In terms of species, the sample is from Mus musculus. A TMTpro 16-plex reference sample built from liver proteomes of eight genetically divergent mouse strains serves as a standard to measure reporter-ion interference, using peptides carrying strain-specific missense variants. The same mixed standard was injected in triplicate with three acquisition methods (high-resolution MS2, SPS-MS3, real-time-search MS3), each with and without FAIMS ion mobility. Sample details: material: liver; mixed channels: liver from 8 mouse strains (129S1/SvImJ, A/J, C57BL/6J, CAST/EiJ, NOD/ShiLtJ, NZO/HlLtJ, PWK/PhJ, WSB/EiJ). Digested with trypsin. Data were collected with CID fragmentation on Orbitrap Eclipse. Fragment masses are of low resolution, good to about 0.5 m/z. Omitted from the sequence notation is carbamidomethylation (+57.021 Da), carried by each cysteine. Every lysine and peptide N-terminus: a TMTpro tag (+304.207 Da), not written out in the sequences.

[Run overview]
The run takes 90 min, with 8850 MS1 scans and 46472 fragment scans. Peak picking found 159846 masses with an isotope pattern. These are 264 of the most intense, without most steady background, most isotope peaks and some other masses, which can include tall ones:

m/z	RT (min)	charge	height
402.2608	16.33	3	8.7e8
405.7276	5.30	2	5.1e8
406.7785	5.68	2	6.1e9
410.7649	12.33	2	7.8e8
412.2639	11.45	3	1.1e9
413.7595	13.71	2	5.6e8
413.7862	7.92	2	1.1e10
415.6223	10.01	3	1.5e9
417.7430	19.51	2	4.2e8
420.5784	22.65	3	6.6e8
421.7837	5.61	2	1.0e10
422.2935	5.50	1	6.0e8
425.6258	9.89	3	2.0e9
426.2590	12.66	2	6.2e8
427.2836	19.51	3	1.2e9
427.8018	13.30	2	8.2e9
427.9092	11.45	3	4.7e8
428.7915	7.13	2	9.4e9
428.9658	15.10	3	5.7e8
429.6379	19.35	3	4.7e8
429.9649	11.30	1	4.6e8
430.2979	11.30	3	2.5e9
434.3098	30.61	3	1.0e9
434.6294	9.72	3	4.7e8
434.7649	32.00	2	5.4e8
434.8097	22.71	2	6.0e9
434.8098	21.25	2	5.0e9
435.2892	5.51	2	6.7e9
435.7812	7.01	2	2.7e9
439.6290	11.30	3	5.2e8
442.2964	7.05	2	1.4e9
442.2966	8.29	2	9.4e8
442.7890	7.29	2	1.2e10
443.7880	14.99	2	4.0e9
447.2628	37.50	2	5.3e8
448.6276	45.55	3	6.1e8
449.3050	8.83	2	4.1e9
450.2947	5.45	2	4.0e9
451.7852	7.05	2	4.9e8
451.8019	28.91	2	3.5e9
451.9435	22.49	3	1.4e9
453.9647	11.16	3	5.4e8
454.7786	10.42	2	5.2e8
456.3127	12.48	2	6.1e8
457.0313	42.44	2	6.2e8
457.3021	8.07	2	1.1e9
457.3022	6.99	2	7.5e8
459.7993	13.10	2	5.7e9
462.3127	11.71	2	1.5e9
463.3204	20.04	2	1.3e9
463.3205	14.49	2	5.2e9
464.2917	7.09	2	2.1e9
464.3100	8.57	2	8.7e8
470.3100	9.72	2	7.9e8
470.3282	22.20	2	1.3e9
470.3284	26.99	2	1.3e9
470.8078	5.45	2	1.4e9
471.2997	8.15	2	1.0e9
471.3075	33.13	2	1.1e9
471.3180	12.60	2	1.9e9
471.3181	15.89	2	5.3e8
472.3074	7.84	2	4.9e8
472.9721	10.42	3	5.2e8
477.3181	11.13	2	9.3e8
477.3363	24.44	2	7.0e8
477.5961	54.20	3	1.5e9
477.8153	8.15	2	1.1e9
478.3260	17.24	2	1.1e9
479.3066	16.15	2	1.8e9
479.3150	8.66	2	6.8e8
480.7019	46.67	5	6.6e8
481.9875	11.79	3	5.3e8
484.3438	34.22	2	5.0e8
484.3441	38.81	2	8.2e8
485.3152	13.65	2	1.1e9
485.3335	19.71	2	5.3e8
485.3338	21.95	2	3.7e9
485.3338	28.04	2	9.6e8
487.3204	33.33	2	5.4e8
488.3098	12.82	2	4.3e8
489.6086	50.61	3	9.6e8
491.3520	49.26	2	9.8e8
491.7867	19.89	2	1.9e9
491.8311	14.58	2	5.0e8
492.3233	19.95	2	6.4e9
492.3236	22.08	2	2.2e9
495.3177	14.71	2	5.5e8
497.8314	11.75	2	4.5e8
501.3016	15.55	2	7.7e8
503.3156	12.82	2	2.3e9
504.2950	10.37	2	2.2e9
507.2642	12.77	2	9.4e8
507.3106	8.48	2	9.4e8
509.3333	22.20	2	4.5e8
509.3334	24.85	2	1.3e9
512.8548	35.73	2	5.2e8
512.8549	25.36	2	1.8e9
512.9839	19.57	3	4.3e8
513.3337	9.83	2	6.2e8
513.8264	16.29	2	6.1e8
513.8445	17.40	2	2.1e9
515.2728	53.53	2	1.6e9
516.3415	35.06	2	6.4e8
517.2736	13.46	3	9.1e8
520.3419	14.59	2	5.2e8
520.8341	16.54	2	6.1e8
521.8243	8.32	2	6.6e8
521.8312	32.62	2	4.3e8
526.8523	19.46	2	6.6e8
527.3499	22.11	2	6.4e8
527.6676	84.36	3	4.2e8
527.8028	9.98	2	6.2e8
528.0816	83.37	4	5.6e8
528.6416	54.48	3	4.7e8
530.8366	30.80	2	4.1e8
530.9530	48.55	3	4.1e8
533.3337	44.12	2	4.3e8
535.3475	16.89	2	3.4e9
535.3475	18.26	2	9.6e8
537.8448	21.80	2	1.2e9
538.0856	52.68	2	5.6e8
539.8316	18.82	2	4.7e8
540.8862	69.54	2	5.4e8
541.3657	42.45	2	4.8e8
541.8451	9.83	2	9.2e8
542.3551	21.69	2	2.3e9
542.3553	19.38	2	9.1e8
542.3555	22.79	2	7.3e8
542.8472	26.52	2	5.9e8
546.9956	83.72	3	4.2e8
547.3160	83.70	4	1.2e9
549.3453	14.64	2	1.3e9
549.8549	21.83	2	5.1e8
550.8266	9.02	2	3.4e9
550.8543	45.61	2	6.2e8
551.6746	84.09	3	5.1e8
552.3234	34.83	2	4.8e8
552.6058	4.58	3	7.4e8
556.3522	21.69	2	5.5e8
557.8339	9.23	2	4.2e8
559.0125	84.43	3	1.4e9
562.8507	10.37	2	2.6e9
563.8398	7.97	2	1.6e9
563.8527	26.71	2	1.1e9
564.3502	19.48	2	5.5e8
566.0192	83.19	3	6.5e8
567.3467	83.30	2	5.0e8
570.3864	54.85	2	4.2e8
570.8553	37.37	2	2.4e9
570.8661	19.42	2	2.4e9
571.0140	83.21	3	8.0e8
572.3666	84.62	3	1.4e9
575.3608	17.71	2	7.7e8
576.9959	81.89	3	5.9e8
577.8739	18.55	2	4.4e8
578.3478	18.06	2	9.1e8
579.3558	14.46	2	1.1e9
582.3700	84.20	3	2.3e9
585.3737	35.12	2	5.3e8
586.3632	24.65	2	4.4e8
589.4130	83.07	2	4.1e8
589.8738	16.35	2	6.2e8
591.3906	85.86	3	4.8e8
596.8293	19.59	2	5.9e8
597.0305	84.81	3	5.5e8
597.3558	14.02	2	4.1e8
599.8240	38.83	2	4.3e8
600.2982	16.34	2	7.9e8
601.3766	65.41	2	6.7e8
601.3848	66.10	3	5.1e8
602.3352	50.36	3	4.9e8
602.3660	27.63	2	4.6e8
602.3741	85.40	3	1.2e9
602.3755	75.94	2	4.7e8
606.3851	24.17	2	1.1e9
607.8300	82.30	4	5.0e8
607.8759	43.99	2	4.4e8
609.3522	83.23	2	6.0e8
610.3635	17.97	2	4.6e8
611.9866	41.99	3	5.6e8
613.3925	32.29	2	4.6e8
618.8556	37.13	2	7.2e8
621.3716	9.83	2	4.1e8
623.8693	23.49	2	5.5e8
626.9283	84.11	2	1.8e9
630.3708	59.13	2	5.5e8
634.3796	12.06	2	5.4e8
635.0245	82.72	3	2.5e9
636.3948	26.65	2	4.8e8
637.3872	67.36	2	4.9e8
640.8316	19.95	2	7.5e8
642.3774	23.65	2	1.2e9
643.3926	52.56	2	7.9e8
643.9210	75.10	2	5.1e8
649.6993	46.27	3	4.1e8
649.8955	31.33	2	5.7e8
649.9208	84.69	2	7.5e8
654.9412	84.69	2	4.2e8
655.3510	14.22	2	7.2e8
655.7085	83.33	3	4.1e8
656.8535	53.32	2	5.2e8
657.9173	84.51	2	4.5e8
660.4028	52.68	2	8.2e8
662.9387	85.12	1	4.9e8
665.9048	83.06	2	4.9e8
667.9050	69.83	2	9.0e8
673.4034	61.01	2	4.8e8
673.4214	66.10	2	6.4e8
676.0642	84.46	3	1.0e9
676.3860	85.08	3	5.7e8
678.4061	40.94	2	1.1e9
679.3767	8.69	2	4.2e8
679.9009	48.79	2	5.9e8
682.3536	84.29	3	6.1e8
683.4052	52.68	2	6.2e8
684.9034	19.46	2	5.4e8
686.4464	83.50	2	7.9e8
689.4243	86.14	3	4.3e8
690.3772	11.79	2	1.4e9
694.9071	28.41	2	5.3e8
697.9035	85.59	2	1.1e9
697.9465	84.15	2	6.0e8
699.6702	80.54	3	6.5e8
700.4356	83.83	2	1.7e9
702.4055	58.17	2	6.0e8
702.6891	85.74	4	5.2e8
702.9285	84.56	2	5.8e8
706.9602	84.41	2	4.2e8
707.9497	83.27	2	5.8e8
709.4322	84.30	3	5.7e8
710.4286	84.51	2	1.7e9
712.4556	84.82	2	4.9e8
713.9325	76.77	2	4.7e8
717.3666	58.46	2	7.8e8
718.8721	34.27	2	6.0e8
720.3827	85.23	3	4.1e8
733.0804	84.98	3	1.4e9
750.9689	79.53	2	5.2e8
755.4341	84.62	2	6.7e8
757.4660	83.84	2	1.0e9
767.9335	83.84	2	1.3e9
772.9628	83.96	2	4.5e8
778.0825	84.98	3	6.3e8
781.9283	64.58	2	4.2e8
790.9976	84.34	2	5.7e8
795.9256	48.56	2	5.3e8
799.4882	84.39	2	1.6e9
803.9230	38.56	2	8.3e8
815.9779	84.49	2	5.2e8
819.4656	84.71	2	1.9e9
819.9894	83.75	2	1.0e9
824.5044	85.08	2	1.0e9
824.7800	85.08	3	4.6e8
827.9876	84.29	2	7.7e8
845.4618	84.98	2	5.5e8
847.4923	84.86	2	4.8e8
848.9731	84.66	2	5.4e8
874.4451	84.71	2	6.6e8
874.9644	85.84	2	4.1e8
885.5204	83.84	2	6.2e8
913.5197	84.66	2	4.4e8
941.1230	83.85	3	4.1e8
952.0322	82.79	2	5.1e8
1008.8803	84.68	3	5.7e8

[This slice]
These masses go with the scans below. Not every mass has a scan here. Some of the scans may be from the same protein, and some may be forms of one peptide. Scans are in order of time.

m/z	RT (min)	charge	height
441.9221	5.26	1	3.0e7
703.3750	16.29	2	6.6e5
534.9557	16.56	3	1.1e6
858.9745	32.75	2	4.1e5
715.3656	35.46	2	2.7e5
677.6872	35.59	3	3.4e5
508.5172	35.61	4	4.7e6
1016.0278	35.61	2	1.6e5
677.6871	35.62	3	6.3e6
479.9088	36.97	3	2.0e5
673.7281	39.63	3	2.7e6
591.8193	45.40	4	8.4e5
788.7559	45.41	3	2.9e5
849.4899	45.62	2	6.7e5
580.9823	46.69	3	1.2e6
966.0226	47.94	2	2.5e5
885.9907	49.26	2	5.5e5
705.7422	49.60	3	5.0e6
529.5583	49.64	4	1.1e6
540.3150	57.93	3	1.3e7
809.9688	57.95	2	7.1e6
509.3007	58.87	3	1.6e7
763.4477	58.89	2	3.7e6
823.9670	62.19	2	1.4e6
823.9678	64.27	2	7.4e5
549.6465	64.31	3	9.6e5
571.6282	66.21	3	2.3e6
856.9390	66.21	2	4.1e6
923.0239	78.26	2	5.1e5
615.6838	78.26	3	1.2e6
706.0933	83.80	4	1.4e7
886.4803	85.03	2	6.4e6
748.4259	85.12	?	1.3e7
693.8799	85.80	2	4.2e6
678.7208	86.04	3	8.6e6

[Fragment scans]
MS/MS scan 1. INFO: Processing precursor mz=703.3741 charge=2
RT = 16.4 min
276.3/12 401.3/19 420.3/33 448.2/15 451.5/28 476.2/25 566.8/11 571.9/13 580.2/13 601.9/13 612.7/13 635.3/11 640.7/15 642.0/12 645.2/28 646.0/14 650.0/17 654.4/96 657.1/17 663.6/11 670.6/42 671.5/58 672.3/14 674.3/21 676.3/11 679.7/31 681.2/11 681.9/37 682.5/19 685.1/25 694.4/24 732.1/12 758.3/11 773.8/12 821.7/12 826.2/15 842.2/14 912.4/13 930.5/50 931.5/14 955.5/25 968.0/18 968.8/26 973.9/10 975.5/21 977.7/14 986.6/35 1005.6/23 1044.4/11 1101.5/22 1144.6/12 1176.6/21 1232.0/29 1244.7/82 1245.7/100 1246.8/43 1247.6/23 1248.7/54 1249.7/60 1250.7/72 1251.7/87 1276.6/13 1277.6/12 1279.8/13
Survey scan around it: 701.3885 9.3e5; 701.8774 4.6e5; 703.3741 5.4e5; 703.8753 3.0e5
Assignments:
- y3, 401.3
- y5, 635.3
- y8, 930.5
- y9, 1044.4
- b2, 476.2
- b4, 674.3
- b7, 1005.6
- a2, 448.2
- precursor-H2O^2, 694.4
- y8 isotope, 931.5
Plausible peptides:
1. GNPTPAYPER - fairly high
Source protein: Protein FAM83H (Fam83h, Q148V8)

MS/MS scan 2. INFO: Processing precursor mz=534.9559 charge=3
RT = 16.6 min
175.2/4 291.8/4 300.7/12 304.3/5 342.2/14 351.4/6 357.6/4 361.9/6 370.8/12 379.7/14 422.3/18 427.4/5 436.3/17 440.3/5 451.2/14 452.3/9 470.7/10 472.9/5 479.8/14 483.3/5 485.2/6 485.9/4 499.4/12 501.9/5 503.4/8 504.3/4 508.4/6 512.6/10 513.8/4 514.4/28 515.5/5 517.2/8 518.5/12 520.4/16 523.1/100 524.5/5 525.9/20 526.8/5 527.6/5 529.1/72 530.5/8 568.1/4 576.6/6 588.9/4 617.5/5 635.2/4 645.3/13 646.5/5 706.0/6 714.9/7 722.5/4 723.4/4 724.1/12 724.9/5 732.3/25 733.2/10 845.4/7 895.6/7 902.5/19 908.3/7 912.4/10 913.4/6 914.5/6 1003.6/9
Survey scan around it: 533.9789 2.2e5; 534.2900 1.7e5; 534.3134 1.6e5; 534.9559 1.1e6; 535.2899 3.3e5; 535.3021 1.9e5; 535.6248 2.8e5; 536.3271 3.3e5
Assignments:
- y1, 175.2
- y2, 304.3
- y5, 645.3
- y6, 732.3
- y7, 845.4
- y8, 902.5
- y9, 1003.6
- b2, 499.4
- b3^2, 300.7
- b5^2, 379.7
- b6^2, 436.3
- b7^2, 479.8
- b11^2, 714.9
- b7-H2O^2, 470.7
- precursor-H2O^3, 529.1
- y5 isotope, 646.5
- y6 isotope, 733.2
Plausible peptides:
1. GHTTGLSLNNER - high
Source protein: Microsomal triglyceride transfer protein large subunit (Mttp, O08601)

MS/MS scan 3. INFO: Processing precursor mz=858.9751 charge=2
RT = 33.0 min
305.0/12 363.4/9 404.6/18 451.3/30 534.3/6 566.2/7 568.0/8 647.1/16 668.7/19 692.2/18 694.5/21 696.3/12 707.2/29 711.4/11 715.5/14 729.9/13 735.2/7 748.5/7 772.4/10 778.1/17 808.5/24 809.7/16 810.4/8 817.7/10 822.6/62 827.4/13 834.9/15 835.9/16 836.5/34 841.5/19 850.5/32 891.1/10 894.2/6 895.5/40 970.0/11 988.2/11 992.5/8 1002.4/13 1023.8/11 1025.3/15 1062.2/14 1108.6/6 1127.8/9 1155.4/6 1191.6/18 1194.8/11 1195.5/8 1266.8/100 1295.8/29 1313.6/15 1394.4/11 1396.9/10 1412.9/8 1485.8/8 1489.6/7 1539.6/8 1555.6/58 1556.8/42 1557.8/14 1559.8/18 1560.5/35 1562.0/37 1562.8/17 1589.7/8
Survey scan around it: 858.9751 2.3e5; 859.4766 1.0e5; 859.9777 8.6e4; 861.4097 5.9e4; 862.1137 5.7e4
Assignments:
- y1, 451.3
- y3, 694.5
- y4, 822.6
- y8, 1313.6
- b1, 404.6
- b3, 696.3
- b5, 895.5
- b6, 1023.8
- b8, 1266.8
- y8-H2O, 1295.8
- a3, 668.7
Plausible peptides:
1. VT(+27.99)YQAQQDK - fairly high
Source protein: Microsomal triglyceride transfer protein large subunit (Mttp, O08601)

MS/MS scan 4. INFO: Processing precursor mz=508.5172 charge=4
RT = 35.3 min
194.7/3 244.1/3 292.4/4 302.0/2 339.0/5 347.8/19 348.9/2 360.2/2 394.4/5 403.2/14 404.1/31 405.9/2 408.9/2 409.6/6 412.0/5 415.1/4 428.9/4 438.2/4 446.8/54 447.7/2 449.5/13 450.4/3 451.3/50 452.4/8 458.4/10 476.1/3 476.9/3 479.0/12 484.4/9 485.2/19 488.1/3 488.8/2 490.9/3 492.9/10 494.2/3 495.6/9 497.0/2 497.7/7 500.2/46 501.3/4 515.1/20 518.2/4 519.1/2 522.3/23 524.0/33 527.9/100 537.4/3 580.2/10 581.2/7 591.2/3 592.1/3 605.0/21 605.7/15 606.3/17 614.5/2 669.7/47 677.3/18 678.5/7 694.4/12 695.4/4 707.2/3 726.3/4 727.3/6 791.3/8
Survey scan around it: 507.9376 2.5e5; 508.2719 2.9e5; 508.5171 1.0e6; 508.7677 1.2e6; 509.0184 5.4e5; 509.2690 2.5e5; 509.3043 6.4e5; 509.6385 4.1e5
Assignments:
- y1, 451.3
- y2, 580.2
- y3, 694.4
- y3^2, 347.8
- b6^2, 458.4
- b7^2, 524.0
- b8^2, 605.7
- b9^2, 669.7
- b11^2, 791.3
- y3-NH3, 677.3
- b6-H2O^2, 449.5
- y1 isotope, 452.4
- y3-NH3 isotope, 678.5
- y3 isotope, 695.4
Plausible peptides:
1. HIDSASMYQNEK - high
Source protein: Estradiol 17 beta-dehydrogenase 5 (Akr1c6, P70694)

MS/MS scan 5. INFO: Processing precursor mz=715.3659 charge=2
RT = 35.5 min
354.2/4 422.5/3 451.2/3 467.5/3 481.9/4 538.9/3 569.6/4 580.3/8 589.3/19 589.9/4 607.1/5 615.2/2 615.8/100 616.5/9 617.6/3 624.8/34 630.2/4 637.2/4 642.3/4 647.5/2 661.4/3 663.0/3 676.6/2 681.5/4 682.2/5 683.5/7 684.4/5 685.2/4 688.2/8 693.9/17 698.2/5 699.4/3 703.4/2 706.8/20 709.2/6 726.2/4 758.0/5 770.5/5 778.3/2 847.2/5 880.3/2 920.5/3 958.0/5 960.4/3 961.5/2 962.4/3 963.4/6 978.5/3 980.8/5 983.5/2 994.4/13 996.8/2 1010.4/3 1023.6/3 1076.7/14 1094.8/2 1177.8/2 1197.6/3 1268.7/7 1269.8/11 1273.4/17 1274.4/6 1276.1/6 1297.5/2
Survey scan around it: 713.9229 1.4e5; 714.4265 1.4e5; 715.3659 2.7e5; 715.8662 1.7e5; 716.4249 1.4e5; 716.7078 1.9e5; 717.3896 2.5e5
Assignments:
- y3, 354.2
- b7, 963.4
- b8, 1076.7
- y10-NH3, 994.4
- b3-H2O, 616.5
- b4-H2O, 703.4
- b3-H2O isotope, 617.6
Plausible peptides:
1. NSQSGNALTAY - medium
Source protein: Protein FAM210A (Fam210a, Q8BGY7), if the peptide is right

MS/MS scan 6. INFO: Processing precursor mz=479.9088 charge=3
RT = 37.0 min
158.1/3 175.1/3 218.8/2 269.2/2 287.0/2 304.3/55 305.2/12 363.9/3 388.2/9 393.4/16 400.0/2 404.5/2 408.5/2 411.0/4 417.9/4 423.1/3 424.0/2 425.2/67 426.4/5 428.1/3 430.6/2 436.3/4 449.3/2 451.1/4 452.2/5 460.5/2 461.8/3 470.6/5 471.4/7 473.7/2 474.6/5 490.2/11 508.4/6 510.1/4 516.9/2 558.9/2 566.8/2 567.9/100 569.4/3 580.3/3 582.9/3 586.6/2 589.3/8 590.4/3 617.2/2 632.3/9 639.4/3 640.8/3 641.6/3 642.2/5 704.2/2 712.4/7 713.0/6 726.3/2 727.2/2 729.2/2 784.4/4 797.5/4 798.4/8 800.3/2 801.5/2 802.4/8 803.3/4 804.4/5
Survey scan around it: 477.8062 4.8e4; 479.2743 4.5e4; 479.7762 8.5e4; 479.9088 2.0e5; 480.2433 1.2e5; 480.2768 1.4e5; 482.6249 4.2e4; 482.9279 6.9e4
Assignments:
- y1, 175.1
- y2, 304.3
- y4, 490.2
- y5, 589.3
- y6, 726.3
- b1, 452.2
- b3, 712.4
- b4^2, 425.2
- b7^2, 567.9
- b8^2, 632.3
- y5 isotope, 590.4
Plausible peptides:
1. FMEHVADER - high
Source protein: UbiE1 (Tmt1a, Q1XG79)

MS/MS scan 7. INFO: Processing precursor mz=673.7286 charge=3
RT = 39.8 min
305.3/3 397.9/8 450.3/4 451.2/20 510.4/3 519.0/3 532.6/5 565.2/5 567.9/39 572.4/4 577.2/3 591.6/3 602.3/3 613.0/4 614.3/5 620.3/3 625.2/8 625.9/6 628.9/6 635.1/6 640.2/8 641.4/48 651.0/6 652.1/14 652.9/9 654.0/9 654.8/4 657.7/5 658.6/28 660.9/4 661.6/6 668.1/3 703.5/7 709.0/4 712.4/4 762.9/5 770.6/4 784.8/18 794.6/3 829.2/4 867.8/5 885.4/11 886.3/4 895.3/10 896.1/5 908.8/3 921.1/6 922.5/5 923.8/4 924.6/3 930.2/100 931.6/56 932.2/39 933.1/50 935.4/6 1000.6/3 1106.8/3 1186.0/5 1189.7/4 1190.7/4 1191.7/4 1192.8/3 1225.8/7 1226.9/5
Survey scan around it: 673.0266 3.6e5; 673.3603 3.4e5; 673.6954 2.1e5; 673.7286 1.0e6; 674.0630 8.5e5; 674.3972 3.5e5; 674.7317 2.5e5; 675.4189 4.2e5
Assignments:
- y1, 451.2
- y2, 614.3
- y5, 885.4
- y6, 1000.6
- b2, 794.6
- b5^2, 567.9
- b8^2, 703.5
- b9^2, 784.8
- y5 isotope, 886.3
Plausible peptides:
1. GKPQDS(+27.99)VGYK - fairly high
Source protein: Microsomal triglyceride transfer protein large subunit (Mttp, O08601)

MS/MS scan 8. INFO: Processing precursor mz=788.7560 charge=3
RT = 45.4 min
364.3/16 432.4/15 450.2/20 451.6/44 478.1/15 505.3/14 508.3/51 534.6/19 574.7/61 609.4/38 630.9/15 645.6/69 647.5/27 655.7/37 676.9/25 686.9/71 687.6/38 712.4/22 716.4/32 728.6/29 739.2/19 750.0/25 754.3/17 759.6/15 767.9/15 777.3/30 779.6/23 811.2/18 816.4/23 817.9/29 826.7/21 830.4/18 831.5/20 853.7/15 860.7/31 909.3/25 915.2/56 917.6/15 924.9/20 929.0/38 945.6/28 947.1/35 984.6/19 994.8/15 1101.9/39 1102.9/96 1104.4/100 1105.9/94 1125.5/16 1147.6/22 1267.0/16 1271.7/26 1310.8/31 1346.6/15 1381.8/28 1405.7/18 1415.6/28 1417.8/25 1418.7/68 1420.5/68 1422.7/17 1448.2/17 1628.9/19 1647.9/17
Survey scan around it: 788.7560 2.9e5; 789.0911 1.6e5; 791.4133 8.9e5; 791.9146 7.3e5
Assignments:
- y1, 451.6
- y2, 508.3
- y3, 645.6
- y4, 716.4
- y6, 984.6
- y7, 1147.6
- y8, 1310.8
- y8^2, 655.7
- y10^2, 767.9
- b6, 917.6
- b8^2, 609.4
- b10^2, 759.6
- b12^2, 860.7
- b13^2, 929.0
- y7^2 or a3, 574.7
- b5 or y5-NH3, 830.4
Plausible peptides:
1. ALLNNSHYYHMAHGK - high
Source protein: Dihydrolipoyl dehydrogenase, mitochondrial (Dld, O08749)

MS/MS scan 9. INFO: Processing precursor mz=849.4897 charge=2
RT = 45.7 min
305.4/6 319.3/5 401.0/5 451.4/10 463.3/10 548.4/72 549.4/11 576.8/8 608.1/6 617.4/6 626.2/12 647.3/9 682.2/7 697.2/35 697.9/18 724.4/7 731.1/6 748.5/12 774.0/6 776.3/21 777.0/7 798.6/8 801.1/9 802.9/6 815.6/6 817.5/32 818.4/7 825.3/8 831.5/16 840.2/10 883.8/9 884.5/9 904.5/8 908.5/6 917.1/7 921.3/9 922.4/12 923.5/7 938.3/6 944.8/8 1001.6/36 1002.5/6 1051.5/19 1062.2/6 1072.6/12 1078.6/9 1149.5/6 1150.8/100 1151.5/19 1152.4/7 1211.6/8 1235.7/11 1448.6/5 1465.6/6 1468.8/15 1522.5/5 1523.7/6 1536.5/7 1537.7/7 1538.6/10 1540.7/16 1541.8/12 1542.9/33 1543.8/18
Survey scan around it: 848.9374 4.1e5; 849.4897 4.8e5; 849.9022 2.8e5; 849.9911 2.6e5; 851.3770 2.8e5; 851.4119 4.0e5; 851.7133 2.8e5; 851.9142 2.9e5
Assignments:
- y1, 451.4
- y2, 548.4
- y3, 647.3
- y6, 1001.6
- y7, 1072.6
- y8, 1235.7
- b2, 463.3
- b3, 626.2
- b4, 697.2
- b6, 922.4
- b7, 1051.5
- b8, 1150.8
- b3-H2O, 608.1
- y4 or b5-H2O, 776.3
- y5 or b6-H2O, 904.5
- precursor-H2O^2, 840.2
- y2 isotope, 549.4
- b6 isotope, 923.5
- y6 isotope, 1002.5
Plausible peptides:
1. GTYAPQEVPK - high
Source protein: Estradiol 17 beta-dehydrogenase 5 (Akr1c6, P70694)

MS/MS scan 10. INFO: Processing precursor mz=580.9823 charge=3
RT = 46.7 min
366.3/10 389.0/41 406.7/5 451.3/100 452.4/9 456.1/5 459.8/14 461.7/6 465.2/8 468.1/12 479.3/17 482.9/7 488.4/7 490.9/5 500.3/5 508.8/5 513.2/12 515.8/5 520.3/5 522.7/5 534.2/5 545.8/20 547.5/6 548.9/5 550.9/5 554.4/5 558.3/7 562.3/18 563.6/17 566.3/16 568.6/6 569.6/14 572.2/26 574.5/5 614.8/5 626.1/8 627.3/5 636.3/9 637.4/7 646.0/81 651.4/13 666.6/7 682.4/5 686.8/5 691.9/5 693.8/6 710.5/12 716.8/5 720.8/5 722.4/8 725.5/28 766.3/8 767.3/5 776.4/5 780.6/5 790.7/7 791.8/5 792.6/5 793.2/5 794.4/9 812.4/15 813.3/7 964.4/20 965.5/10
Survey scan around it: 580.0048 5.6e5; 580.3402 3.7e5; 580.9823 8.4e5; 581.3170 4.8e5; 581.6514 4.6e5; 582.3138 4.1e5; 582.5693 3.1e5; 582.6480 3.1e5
Assignments:
- y1, 451.3
- y3, 651.4
- y4, 766.3
- y5^2, 465.2
- y6^2, 508.8
- y7^2, 558.3
- b4, 725.5
- b5, 812.4
- b7^2, 545.8
- b9^2, 646.0
- y2-H2O, 562.3
- b6-H2O^2, 479.3
- y1 isotope, 452.4
- y4 isotope, 767.3
- b5 isotope, 813.3
Plausible peptides:
1. SAYVSYDAEK - high
Source protein: Transmembrane protein 106B (Tmem106b, Q80X71)

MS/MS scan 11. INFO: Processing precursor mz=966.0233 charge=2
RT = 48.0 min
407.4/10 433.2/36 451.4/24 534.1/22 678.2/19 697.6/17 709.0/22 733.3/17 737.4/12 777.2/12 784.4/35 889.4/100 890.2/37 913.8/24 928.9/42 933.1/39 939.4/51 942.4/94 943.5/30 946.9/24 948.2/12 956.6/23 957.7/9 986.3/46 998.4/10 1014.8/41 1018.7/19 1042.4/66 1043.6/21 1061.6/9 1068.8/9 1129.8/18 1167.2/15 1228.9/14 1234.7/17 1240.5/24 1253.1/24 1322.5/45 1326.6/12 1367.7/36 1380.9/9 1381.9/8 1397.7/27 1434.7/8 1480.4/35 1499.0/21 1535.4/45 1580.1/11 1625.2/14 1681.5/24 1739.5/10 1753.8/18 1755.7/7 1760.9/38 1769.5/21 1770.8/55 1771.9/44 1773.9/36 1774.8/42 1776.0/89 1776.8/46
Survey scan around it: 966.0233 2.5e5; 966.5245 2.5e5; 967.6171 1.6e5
Assignments:
- y1, 451.4
- y3, 678.2
- y5, 889.4
- y6, 1018.7
- y8, 1234.7
- y9, 1397.7
- b1, 433.2
- b2, 534.1
- b4, 784.4
- b6, 1042.4
- b9, 1367.7
- b10, 1480.4
- b6 isotope, 1043.6
Plausible peptides:
1. QTYST(+27.99)EPNNLK - fairly high
2. QTYS(+27.99)TEPNNLK - very low
Source protein: Large ribosomal subunit protein eL28 (Rpl28, P41105)

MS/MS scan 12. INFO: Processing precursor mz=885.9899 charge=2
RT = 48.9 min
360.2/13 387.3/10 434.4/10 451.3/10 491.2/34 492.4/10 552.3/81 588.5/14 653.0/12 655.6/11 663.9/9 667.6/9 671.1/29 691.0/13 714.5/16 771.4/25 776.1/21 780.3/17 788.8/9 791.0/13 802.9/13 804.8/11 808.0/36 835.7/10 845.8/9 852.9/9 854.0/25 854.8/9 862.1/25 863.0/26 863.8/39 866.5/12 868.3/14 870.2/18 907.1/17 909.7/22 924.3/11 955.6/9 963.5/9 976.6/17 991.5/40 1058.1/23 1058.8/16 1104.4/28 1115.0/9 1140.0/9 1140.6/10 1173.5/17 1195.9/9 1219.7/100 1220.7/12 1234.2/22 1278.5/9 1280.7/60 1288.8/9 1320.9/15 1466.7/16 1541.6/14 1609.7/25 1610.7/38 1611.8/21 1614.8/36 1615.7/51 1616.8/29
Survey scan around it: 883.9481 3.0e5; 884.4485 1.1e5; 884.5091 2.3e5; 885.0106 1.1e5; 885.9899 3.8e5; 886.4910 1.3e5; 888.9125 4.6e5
Assignments:
- y1, 451.3
- y2, 552.3
- y4, 780.3
- y9, 1280.7
- b2, 491.2
- b7, 991.5
- b8, 1104.4
- b9, 1219.7
- b2 isotope, 492.4
- b9 isotope, 1220.7
Plausible peptides:
1. ADGS(+27.99)TQVIDTK - low
2. ADGST(+27.99)QVIDTK - very low
Source protein: Dihydrolipoyl dehydrogenase, mitochondrial (Dld, O08749), if the peptide is right

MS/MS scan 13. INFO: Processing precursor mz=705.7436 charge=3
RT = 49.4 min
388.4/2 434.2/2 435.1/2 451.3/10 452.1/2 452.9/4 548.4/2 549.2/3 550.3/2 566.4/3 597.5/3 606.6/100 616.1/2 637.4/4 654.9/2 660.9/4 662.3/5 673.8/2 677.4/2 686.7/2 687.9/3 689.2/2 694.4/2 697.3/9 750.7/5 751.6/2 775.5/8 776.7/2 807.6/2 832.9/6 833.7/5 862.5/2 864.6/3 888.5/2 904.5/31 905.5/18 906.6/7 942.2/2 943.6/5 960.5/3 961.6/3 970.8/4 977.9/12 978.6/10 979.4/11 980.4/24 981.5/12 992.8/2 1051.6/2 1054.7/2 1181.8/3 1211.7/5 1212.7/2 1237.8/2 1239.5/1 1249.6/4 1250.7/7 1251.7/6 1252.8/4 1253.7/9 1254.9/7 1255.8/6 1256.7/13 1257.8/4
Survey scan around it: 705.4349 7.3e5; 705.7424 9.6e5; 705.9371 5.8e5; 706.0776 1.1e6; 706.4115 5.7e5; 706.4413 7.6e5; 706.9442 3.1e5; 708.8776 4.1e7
Assignments:
- y1, 451.3
- y2, 566.4
- y3, 694.4
- y5, 904.5
- y5^2, 452.9
- y8, 1249.6
- b5, 1211.7
- b5^2, 606.6
- b6^2, 654.9
- b8^2, 775.5
- b9^2, 832.9
- b3-NH3, 978.6
- y5 isotope, 905.5
- b5 isotope, 1212.7
Plausible peptides:
1. KEETDPLQDK - high
Source protein: Protein FAM210A (Fam210a, Q8BGY7)

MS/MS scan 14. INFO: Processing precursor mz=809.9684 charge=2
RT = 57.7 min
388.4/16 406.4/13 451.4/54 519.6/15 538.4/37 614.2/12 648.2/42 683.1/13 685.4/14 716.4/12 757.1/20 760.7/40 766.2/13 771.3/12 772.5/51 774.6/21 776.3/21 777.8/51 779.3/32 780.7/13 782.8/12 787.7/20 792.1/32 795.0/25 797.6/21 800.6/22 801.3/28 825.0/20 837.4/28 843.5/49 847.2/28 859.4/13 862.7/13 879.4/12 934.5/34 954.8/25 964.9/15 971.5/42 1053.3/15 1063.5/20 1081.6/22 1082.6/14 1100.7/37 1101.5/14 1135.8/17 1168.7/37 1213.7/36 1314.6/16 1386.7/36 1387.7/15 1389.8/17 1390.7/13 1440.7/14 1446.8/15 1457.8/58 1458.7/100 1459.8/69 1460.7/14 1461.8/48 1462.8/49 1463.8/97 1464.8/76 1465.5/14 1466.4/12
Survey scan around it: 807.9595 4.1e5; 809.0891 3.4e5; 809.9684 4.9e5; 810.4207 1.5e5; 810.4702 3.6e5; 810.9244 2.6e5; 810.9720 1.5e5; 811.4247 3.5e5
Assignments:
- y1, 451.4
- y2, 538.4
- y3, 685.4
- y4, 772.5
- y5, 843.5
- y6, 971.5
- y7, 1100.7
- y8, 1213.7
- b1, 406.4
- b4, 776.3
- b6, 934.5
- b7, 1081.6
- b8, 1168.7
- b7-H2O, 1063.5
- precursor-H2O^2, 801.3
- y7 isotope, 1101.5
Plausible peptides:
1. TIEQASFSK - high
Source protein: UbiE1 (Tmt1a, Q1XG79)

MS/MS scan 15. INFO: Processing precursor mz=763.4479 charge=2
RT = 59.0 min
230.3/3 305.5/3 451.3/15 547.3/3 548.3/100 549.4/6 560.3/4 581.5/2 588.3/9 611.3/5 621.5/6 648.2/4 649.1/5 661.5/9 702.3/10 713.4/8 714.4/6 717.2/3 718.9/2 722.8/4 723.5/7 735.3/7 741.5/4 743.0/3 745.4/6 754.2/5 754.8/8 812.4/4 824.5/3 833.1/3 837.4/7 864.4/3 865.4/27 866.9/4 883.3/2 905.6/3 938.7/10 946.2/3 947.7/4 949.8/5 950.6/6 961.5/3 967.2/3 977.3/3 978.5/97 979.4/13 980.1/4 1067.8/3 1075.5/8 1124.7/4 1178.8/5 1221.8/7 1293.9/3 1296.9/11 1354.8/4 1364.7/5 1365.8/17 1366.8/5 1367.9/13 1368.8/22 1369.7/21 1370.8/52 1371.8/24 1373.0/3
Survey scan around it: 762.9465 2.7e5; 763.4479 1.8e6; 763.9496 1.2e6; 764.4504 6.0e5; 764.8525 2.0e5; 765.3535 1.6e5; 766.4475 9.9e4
Assignments:
- y1, 451.3
- y2, 548.3
- y3, 661.5
- y4, 824.5
- y5, 938.7
- y7, 1124.7
- b3, 588.3
- b4, 702.3
- b5, 865.4
- b6, 978.5
- b7, 1075.5
- b6-NH3, 961.5
- a3, 560.3
- a5, 837.4
- y2 isotope, 549.4
- b6 isotope, 979.4
Plausible peptides:
1. PGENYLPK - high
Source protein: Estradiol 17 beta-dehydrogenase 5 (Akr1c6, P70694)

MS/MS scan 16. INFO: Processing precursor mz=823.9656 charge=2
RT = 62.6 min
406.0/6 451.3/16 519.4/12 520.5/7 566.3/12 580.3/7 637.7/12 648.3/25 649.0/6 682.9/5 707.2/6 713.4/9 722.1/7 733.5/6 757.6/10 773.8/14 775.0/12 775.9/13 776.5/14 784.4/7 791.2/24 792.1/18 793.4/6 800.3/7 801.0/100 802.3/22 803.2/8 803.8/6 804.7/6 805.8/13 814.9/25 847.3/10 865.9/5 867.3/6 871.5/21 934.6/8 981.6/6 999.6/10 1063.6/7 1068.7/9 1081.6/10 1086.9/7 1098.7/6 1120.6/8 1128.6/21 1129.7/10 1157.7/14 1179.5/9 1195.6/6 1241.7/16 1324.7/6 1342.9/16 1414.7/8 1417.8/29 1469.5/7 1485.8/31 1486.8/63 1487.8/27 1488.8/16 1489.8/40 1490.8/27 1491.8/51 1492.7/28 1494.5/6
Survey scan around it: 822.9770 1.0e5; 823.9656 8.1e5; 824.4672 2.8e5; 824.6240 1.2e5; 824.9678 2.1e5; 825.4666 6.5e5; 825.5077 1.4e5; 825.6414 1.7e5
Relative to scan 14, the neutral mass is about 27.99 Da heavier. Recurring here: scan 14's b4, b6, b7 and y1. Shifted by that mass: that scan's y2 to 566.3, y3 to 713.4, y4 to 800.3, y5 to 871.5, y6 to 999.6.
Assignments:
- y1, 451.3
- y2, 566.3
- y3, 713.4
- y4, 800.3
- y5, 871.5
- y6, 999.6
- y7, 1128.6
- y8, 1241.7
- b2, 519.4
- b3, 648.3
- b4, 776.5
- b6, 934.6
- b7, 1081.6
- y6-H2O, 981.6
- b7-H2O, 1063.6
- precursor-H2O^2, 814.9
- y7 isotope, 1129.7
Plausible peptides:
1. TIEQASFS(+27.99)K - fairly high
Source protein: UbiE1 (Tmt1a, Q1XG79)

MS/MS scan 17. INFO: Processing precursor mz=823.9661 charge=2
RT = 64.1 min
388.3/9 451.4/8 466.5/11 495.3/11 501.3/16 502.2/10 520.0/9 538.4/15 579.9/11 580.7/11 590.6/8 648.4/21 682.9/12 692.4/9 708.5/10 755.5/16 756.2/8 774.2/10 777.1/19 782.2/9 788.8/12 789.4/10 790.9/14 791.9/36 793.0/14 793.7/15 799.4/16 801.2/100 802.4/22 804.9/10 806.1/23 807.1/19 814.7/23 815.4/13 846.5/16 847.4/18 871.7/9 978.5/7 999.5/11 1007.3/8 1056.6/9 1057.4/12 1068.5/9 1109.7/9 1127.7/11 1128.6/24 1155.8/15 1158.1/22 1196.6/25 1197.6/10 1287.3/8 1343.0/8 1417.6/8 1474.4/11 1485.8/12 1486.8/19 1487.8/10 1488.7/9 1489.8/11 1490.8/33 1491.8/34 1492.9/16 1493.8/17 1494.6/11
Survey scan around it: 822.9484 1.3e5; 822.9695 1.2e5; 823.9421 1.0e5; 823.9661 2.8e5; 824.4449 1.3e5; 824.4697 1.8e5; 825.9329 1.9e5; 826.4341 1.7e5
The same precursor as scan 16, but 2 min later. A modification may sit on another residue here, which would move the fragments between the two sites. Recurring here: that scan's b3, y1, y6 and y7.
Assignments:
- y1, 451.4
- y2, 538.4
- y6, 999.5
- y7, 1128.6
- b3, 648.4
- b5, 847.4
- b7, 1109.7
- b8, 1196.6
- b2-H2O, 501.3
- b8 isotope, 1197.6
Plausible peptides:
1. TIEQAS(+27.99)FSK - fairly high
Source protein: UbiE1 (Tmt1a, Q1XG79)

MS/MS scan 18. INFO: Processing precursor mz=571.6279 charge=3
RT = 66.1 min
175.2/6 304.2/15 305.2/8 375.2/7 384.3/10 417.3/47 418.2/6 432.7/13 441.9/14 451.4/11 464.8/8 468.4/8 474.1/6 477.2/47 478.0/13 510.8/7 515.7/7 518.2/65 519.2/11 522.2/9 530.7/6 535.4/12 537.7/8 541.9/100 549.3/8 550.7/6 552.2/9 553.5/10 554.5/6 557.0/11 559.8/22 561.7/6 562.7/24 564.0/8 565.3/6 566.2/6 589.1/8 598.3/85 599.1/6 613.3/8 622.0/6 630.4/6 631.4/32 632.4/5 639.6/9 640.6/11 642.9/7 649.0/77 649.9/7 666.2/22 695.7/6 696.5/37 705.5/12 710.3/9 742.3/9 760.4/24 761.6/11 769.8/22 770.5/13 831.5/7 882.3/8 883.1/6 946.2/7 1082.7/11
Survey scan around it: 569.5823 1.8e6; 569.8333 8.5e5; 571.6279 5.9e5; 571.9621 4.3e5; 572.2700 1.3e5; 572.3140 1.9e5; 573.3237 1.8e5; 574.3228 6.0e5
Assignments:
- y1, 175.2
- y2, 304.2
- y3, 417.3
- y4, 518.2
- y5, 631.4
- y6, 760.4
- y7, 831.5
- b2, 535.4
- b3, 666.2
- b4^2, 384.3
- b5, 882.3
- b5^2, 441.9
- b6^2, 477.2
- b7^2, 541.9
- b8^2, 598.3
- b9^2, 649.0
- b10^2, 705.5
- b11^2, 769.8
- y8-H2O^2, 464.8
- b6-H2O^2, 468.4
- b10-H2O^2, 696.5
- y3 isotope, 418.2
- y4 isotope, 519.2
- y5 isotope, 632.4
- y6 isotope, 761.6
Plausible peptides:
1. TEMTDAELTIER - high
Source protein: 17-beta-hydroxysteroid dehydrogenase type 6 (Hsd17b6, Q9R092)

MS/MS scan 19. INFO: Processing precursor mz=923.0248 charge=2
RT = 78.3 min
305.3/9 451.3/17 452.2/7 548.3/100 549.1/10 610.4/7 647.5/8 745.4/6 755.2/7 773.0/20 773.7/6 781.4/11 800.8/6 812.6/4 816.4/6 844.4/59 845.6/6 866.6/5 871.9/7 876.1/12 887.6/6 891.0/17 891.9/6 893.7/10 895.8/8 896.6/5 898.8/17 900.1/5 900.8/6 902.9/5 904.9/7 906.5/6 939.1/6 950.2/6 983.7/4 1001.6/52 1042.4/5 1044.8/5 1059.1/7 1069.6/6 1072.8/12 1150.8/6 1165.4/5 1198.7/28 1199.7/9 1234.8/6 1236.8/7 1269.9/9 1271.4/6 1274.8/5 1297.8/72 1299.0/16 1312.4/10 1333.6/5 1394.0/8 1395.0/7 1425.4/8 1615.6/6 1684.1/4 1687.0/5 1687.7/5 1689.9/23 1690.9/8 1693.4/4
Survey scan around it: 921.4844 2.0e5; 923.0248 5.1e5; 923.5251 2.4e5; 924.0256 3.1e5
Compared with scan 9, this peptide measures about 147.07 Da heavier. Shared peaks include that scan's y1, y2, y3, y6 and y7. Moved by the same mass: scan 9's b2 to 610.4 (b3 here), b4 to 844.4 (b5 here), b6 to 1069.6 (b7 here), b7 to 1198.7 (b8 here), b8 to 1297.8 (b9 here).
Assignments:
- y1, 451.3
- y2, 548.3
- y3, 647.5
- y6, 1001.6
- y7, 1072.8
- y10, 1394.0
- b3, 610.4
- b5, 844.4
- b7, 1069.6
- b8, 1198.7
- b9, 1297.8
- y5-NH3, 887.6
- y6-H2O, 983.7
- a4, 745.4
- a5, 816.4
- y2 isotope, 549.1
- b5 isotope, 845.6
- b8 isotope, 1199.7
- b9 isotope, 1299.0
- y10 isotope, 1395.0
Plausible peptides:
1. FGTYAPQEVPK - high
Source protein: Estradiol 17 beta-dehydrogenase 5 (Akr1c6, P70694)

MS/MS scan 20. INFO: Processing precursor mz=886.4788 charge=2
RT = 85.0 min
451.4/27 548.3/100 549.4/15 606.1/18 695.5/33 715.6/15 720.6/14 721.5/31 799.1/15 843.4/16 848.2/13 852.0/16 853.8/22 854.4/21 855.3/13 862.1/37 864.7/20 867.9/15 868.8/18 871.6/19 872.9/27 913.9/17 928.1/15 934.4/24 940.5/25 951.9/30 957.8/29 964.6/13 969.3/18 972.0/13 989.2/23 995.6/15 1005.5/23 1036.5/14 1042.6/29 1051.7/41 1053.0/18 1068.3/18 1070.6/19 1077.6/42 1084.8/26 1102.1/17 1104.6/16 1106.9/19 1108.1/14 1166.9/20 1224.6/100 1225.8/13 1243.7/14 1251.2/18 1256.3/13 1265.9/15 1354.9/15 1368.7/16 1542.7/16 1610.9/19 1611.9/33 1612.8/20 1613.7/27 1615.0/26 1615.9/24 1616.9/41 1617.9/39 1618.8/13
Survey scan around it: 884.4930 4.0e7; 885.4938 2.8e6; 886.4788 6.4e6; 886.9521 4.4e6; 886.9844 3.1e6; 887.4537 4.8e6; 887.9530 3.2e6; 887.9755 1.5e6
Assignments:
- y1, 451.4
- y2, 548.3
- y3, 695.5
- y6, 1051.7
- y7, 1166.9
- b3, 606.1
- b4, 721.5
- b6, 964.6
- b7, 1077.6
- b8, 1224.6
- y2 isotope, 549.4
Plausible peptides:
1. EGDDWGIFPK - medium
Source protein: Peptidyl-prolyl cis-trans isomerase D (Ppid, Q9CR16), if the peptide is right

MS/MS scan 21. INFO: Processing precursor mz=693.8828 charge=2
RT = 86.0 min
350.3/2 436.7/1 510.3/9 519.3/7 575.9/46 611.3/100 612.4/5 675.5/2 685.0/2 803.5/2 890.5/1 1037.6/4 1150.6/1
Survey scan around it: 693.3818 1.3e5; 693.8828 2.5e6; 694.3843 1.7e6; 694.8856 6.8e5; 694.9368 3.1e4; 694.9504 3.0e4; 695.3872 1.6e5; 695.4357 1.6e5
Assignments:
- y3, 350.3
- b4, 675.5
- b5, 803.5
- b6, 890.5
- b7, 1037.6
- b8, 1150.6
- precursor-H2O^2, 685.0
Plausible peptides:
1. AEAVQSFLAF - high
Source protein: Microsomal triglyceride transfer protein large subunit (Mttp, O08601)

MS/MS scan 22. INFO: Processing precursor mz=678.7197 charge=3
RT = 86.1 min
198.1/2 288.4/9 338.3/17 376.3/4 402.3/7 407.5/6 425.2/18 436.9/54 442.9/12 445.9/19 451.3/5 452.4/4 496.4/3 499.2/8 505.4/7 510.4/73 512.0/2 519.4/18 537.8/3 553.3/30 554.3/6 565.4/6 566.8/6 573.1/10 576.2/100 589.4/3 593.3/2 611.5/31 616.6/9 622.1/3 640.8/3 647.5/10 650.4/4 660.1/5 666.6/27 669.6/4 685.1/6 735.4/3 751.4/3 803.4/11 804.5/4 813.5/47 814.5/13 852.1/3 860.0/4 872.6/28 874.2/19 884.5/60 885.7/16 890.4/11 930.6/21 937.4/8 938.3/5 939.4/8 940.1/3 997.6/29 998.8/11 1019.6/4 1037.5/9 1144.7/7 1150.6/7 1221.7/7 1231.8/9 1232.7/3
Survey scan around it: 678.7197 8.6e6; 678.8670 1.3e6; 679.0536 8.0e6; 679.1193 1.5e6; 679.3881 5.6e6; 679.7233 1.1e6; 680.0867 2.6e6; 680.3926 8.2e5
Compared with scan 21, the neutral mass is about 647.39 Da heavier. Recurring here: scan 21's b5, b6, b7 and b8. Moved by the same mass: scan 21's y3 to 997.6 (y8 here).
Assignments:
- y3, 425.2
- y4, 553.3
- y6, 813.5
- y7, 884.5
- y7^2, 442.9
- y8, 997.6
- y8^2, 499.2
- y9, 1144.7
- y9^2, 573.1
- y10, 1231.8
- y10^2, 616.6
- b1, 376.3
- b2, 505.4
- b4^2, 338.3
- b5, 803.4
- b6, 890.4
- b6^2, 445.9
- b7, 1037.5
- b7^2, 519.4
- b8, 1150.6
- b9, 1221.7
- b9^2, 611.5
- b10^2, 685.1
- b13^2, 874.2
- b14^2, 930.6
- b7-H2O, 1019.6
- b7-H2O^2, 510.4
- b8-H2O^2, 566.8
- b3 or b8^2, 576.2
- y4 isotope, 554.3
- b5 isotope, 804.5
- y6 isotope, 814.5
- y8 isotope, 998.8
- y10 isotope, 1232.7
Plausible peptides:
1. AEAVQSFLAFIQHLR - high
Source protein: Microsomal triglyceride transfer protein large subunit (Mttp, O08601)

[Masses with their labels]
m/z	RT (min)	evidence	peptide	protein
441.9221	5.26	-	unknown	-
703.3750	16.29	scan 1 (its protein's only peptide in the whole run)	GNPTPAYPER	Fam83h (rests on one peptide)
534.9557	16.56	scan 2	GHTTGLSLNNER	Mttp
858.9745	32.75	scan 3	VT(+27.99)YQAQQDK	Mttp
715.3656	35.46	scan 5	NSQSGNALTAY (uncertain)	Fam210a, if the peptide is right
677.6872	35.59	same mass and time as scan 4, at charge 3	HIDSASMYQNEK	Akr1c6
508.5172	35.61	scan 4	HIDSASMYQNEK	Akr1c6
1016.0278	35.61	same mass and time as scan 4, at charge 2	HIDSASMYQNEK	Akr1c6
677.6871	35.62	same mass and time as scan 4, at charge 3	HIDSASMYQNEK	Akr1c6
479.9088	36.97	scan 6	FMEHVADER	Tmt1a
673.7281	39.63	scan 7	GKPQDS(+27.99)VGYK	Mttp
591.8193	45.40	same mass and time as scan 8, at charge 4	ALLNNSHYYHMAHGK	Dld
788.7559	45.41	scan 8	ALLNNSHYYHMAHGK	Dld
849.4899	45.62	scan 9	GTYAPQEVPK	Akr1c6
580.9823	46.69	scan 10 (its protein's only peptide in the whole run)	SAYVSYDAEK	Tmem106b (rests on one peptide)
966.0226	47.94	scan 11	QTYST(+27.99)EPNNLK (site uncertain)	Rpl28
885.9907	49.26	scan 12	ADGS(+27.99)TQVIDTK (only a guess)	Dld, if the peptide is right
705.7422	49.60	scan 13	KEETDPLQDK	Fam210a
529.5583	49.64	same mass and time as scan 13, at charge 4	KEETDPLQDK	Fam210a
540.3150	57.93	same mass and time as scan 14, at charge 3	TIEQASFSK	Tmt1a
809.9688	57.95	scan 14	TIEQASFSK	Tmt1a
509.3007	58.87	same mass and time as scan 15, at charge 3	PGENYLPK	Akr1c6
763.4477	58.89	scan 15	PGENYLPK	Akr1c6
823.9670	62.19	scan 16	TIEQASFS(+27.99)K	Tmt1a
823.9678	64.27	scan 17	TIEQAS(+27.99)FSK	Tmt1a
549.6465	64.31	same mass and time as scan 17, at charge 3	TIEQAS(+27.99)FSK	Tmt1a
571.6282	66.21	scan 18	TEMTDAELTIER	Hsd17b6
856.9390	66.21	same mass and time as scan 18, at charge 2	TEMTDAELTIER	Hsd17b6
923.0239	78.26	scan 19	FGTYAPQEVPK	Akr1c6
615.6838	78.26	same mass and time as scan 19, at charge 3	FGTYAPQEVPK	Akr1c6
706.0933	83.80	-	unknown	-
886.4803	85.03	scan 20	EGDDWGIFPK (uncertain)	Ppid, if the peptide is right
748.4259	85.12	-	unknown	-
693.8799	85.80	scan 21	AEAVQSFLAF	Mttp
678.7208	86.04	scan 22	AEAVQSFLAFIQHLR	Mttp

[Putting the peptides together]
- Scans 2, 3, 7, 21 and 22: 5 peptides of Microsomal triglyceride transfer protein large subunit (Mttp, O08601). These scans cover residues 21-32, 49-58, 176-184 and 323-337 of its 894 residues.
- Scans 4, 9, 15 and 19: 4 peptides of Estradiol 17 beta-dehydrogenase 5 (Akr1c6, P70694). These scans cover residues 21-31, 48-59 and 124-131 of its 323 residues.
- Scans 6, 14, 16 and 17: 2 peptides of UbiE1 (Tmt1a, Q1XG79). These scans cover residues 172-180 and 211-219 of its 246 residues.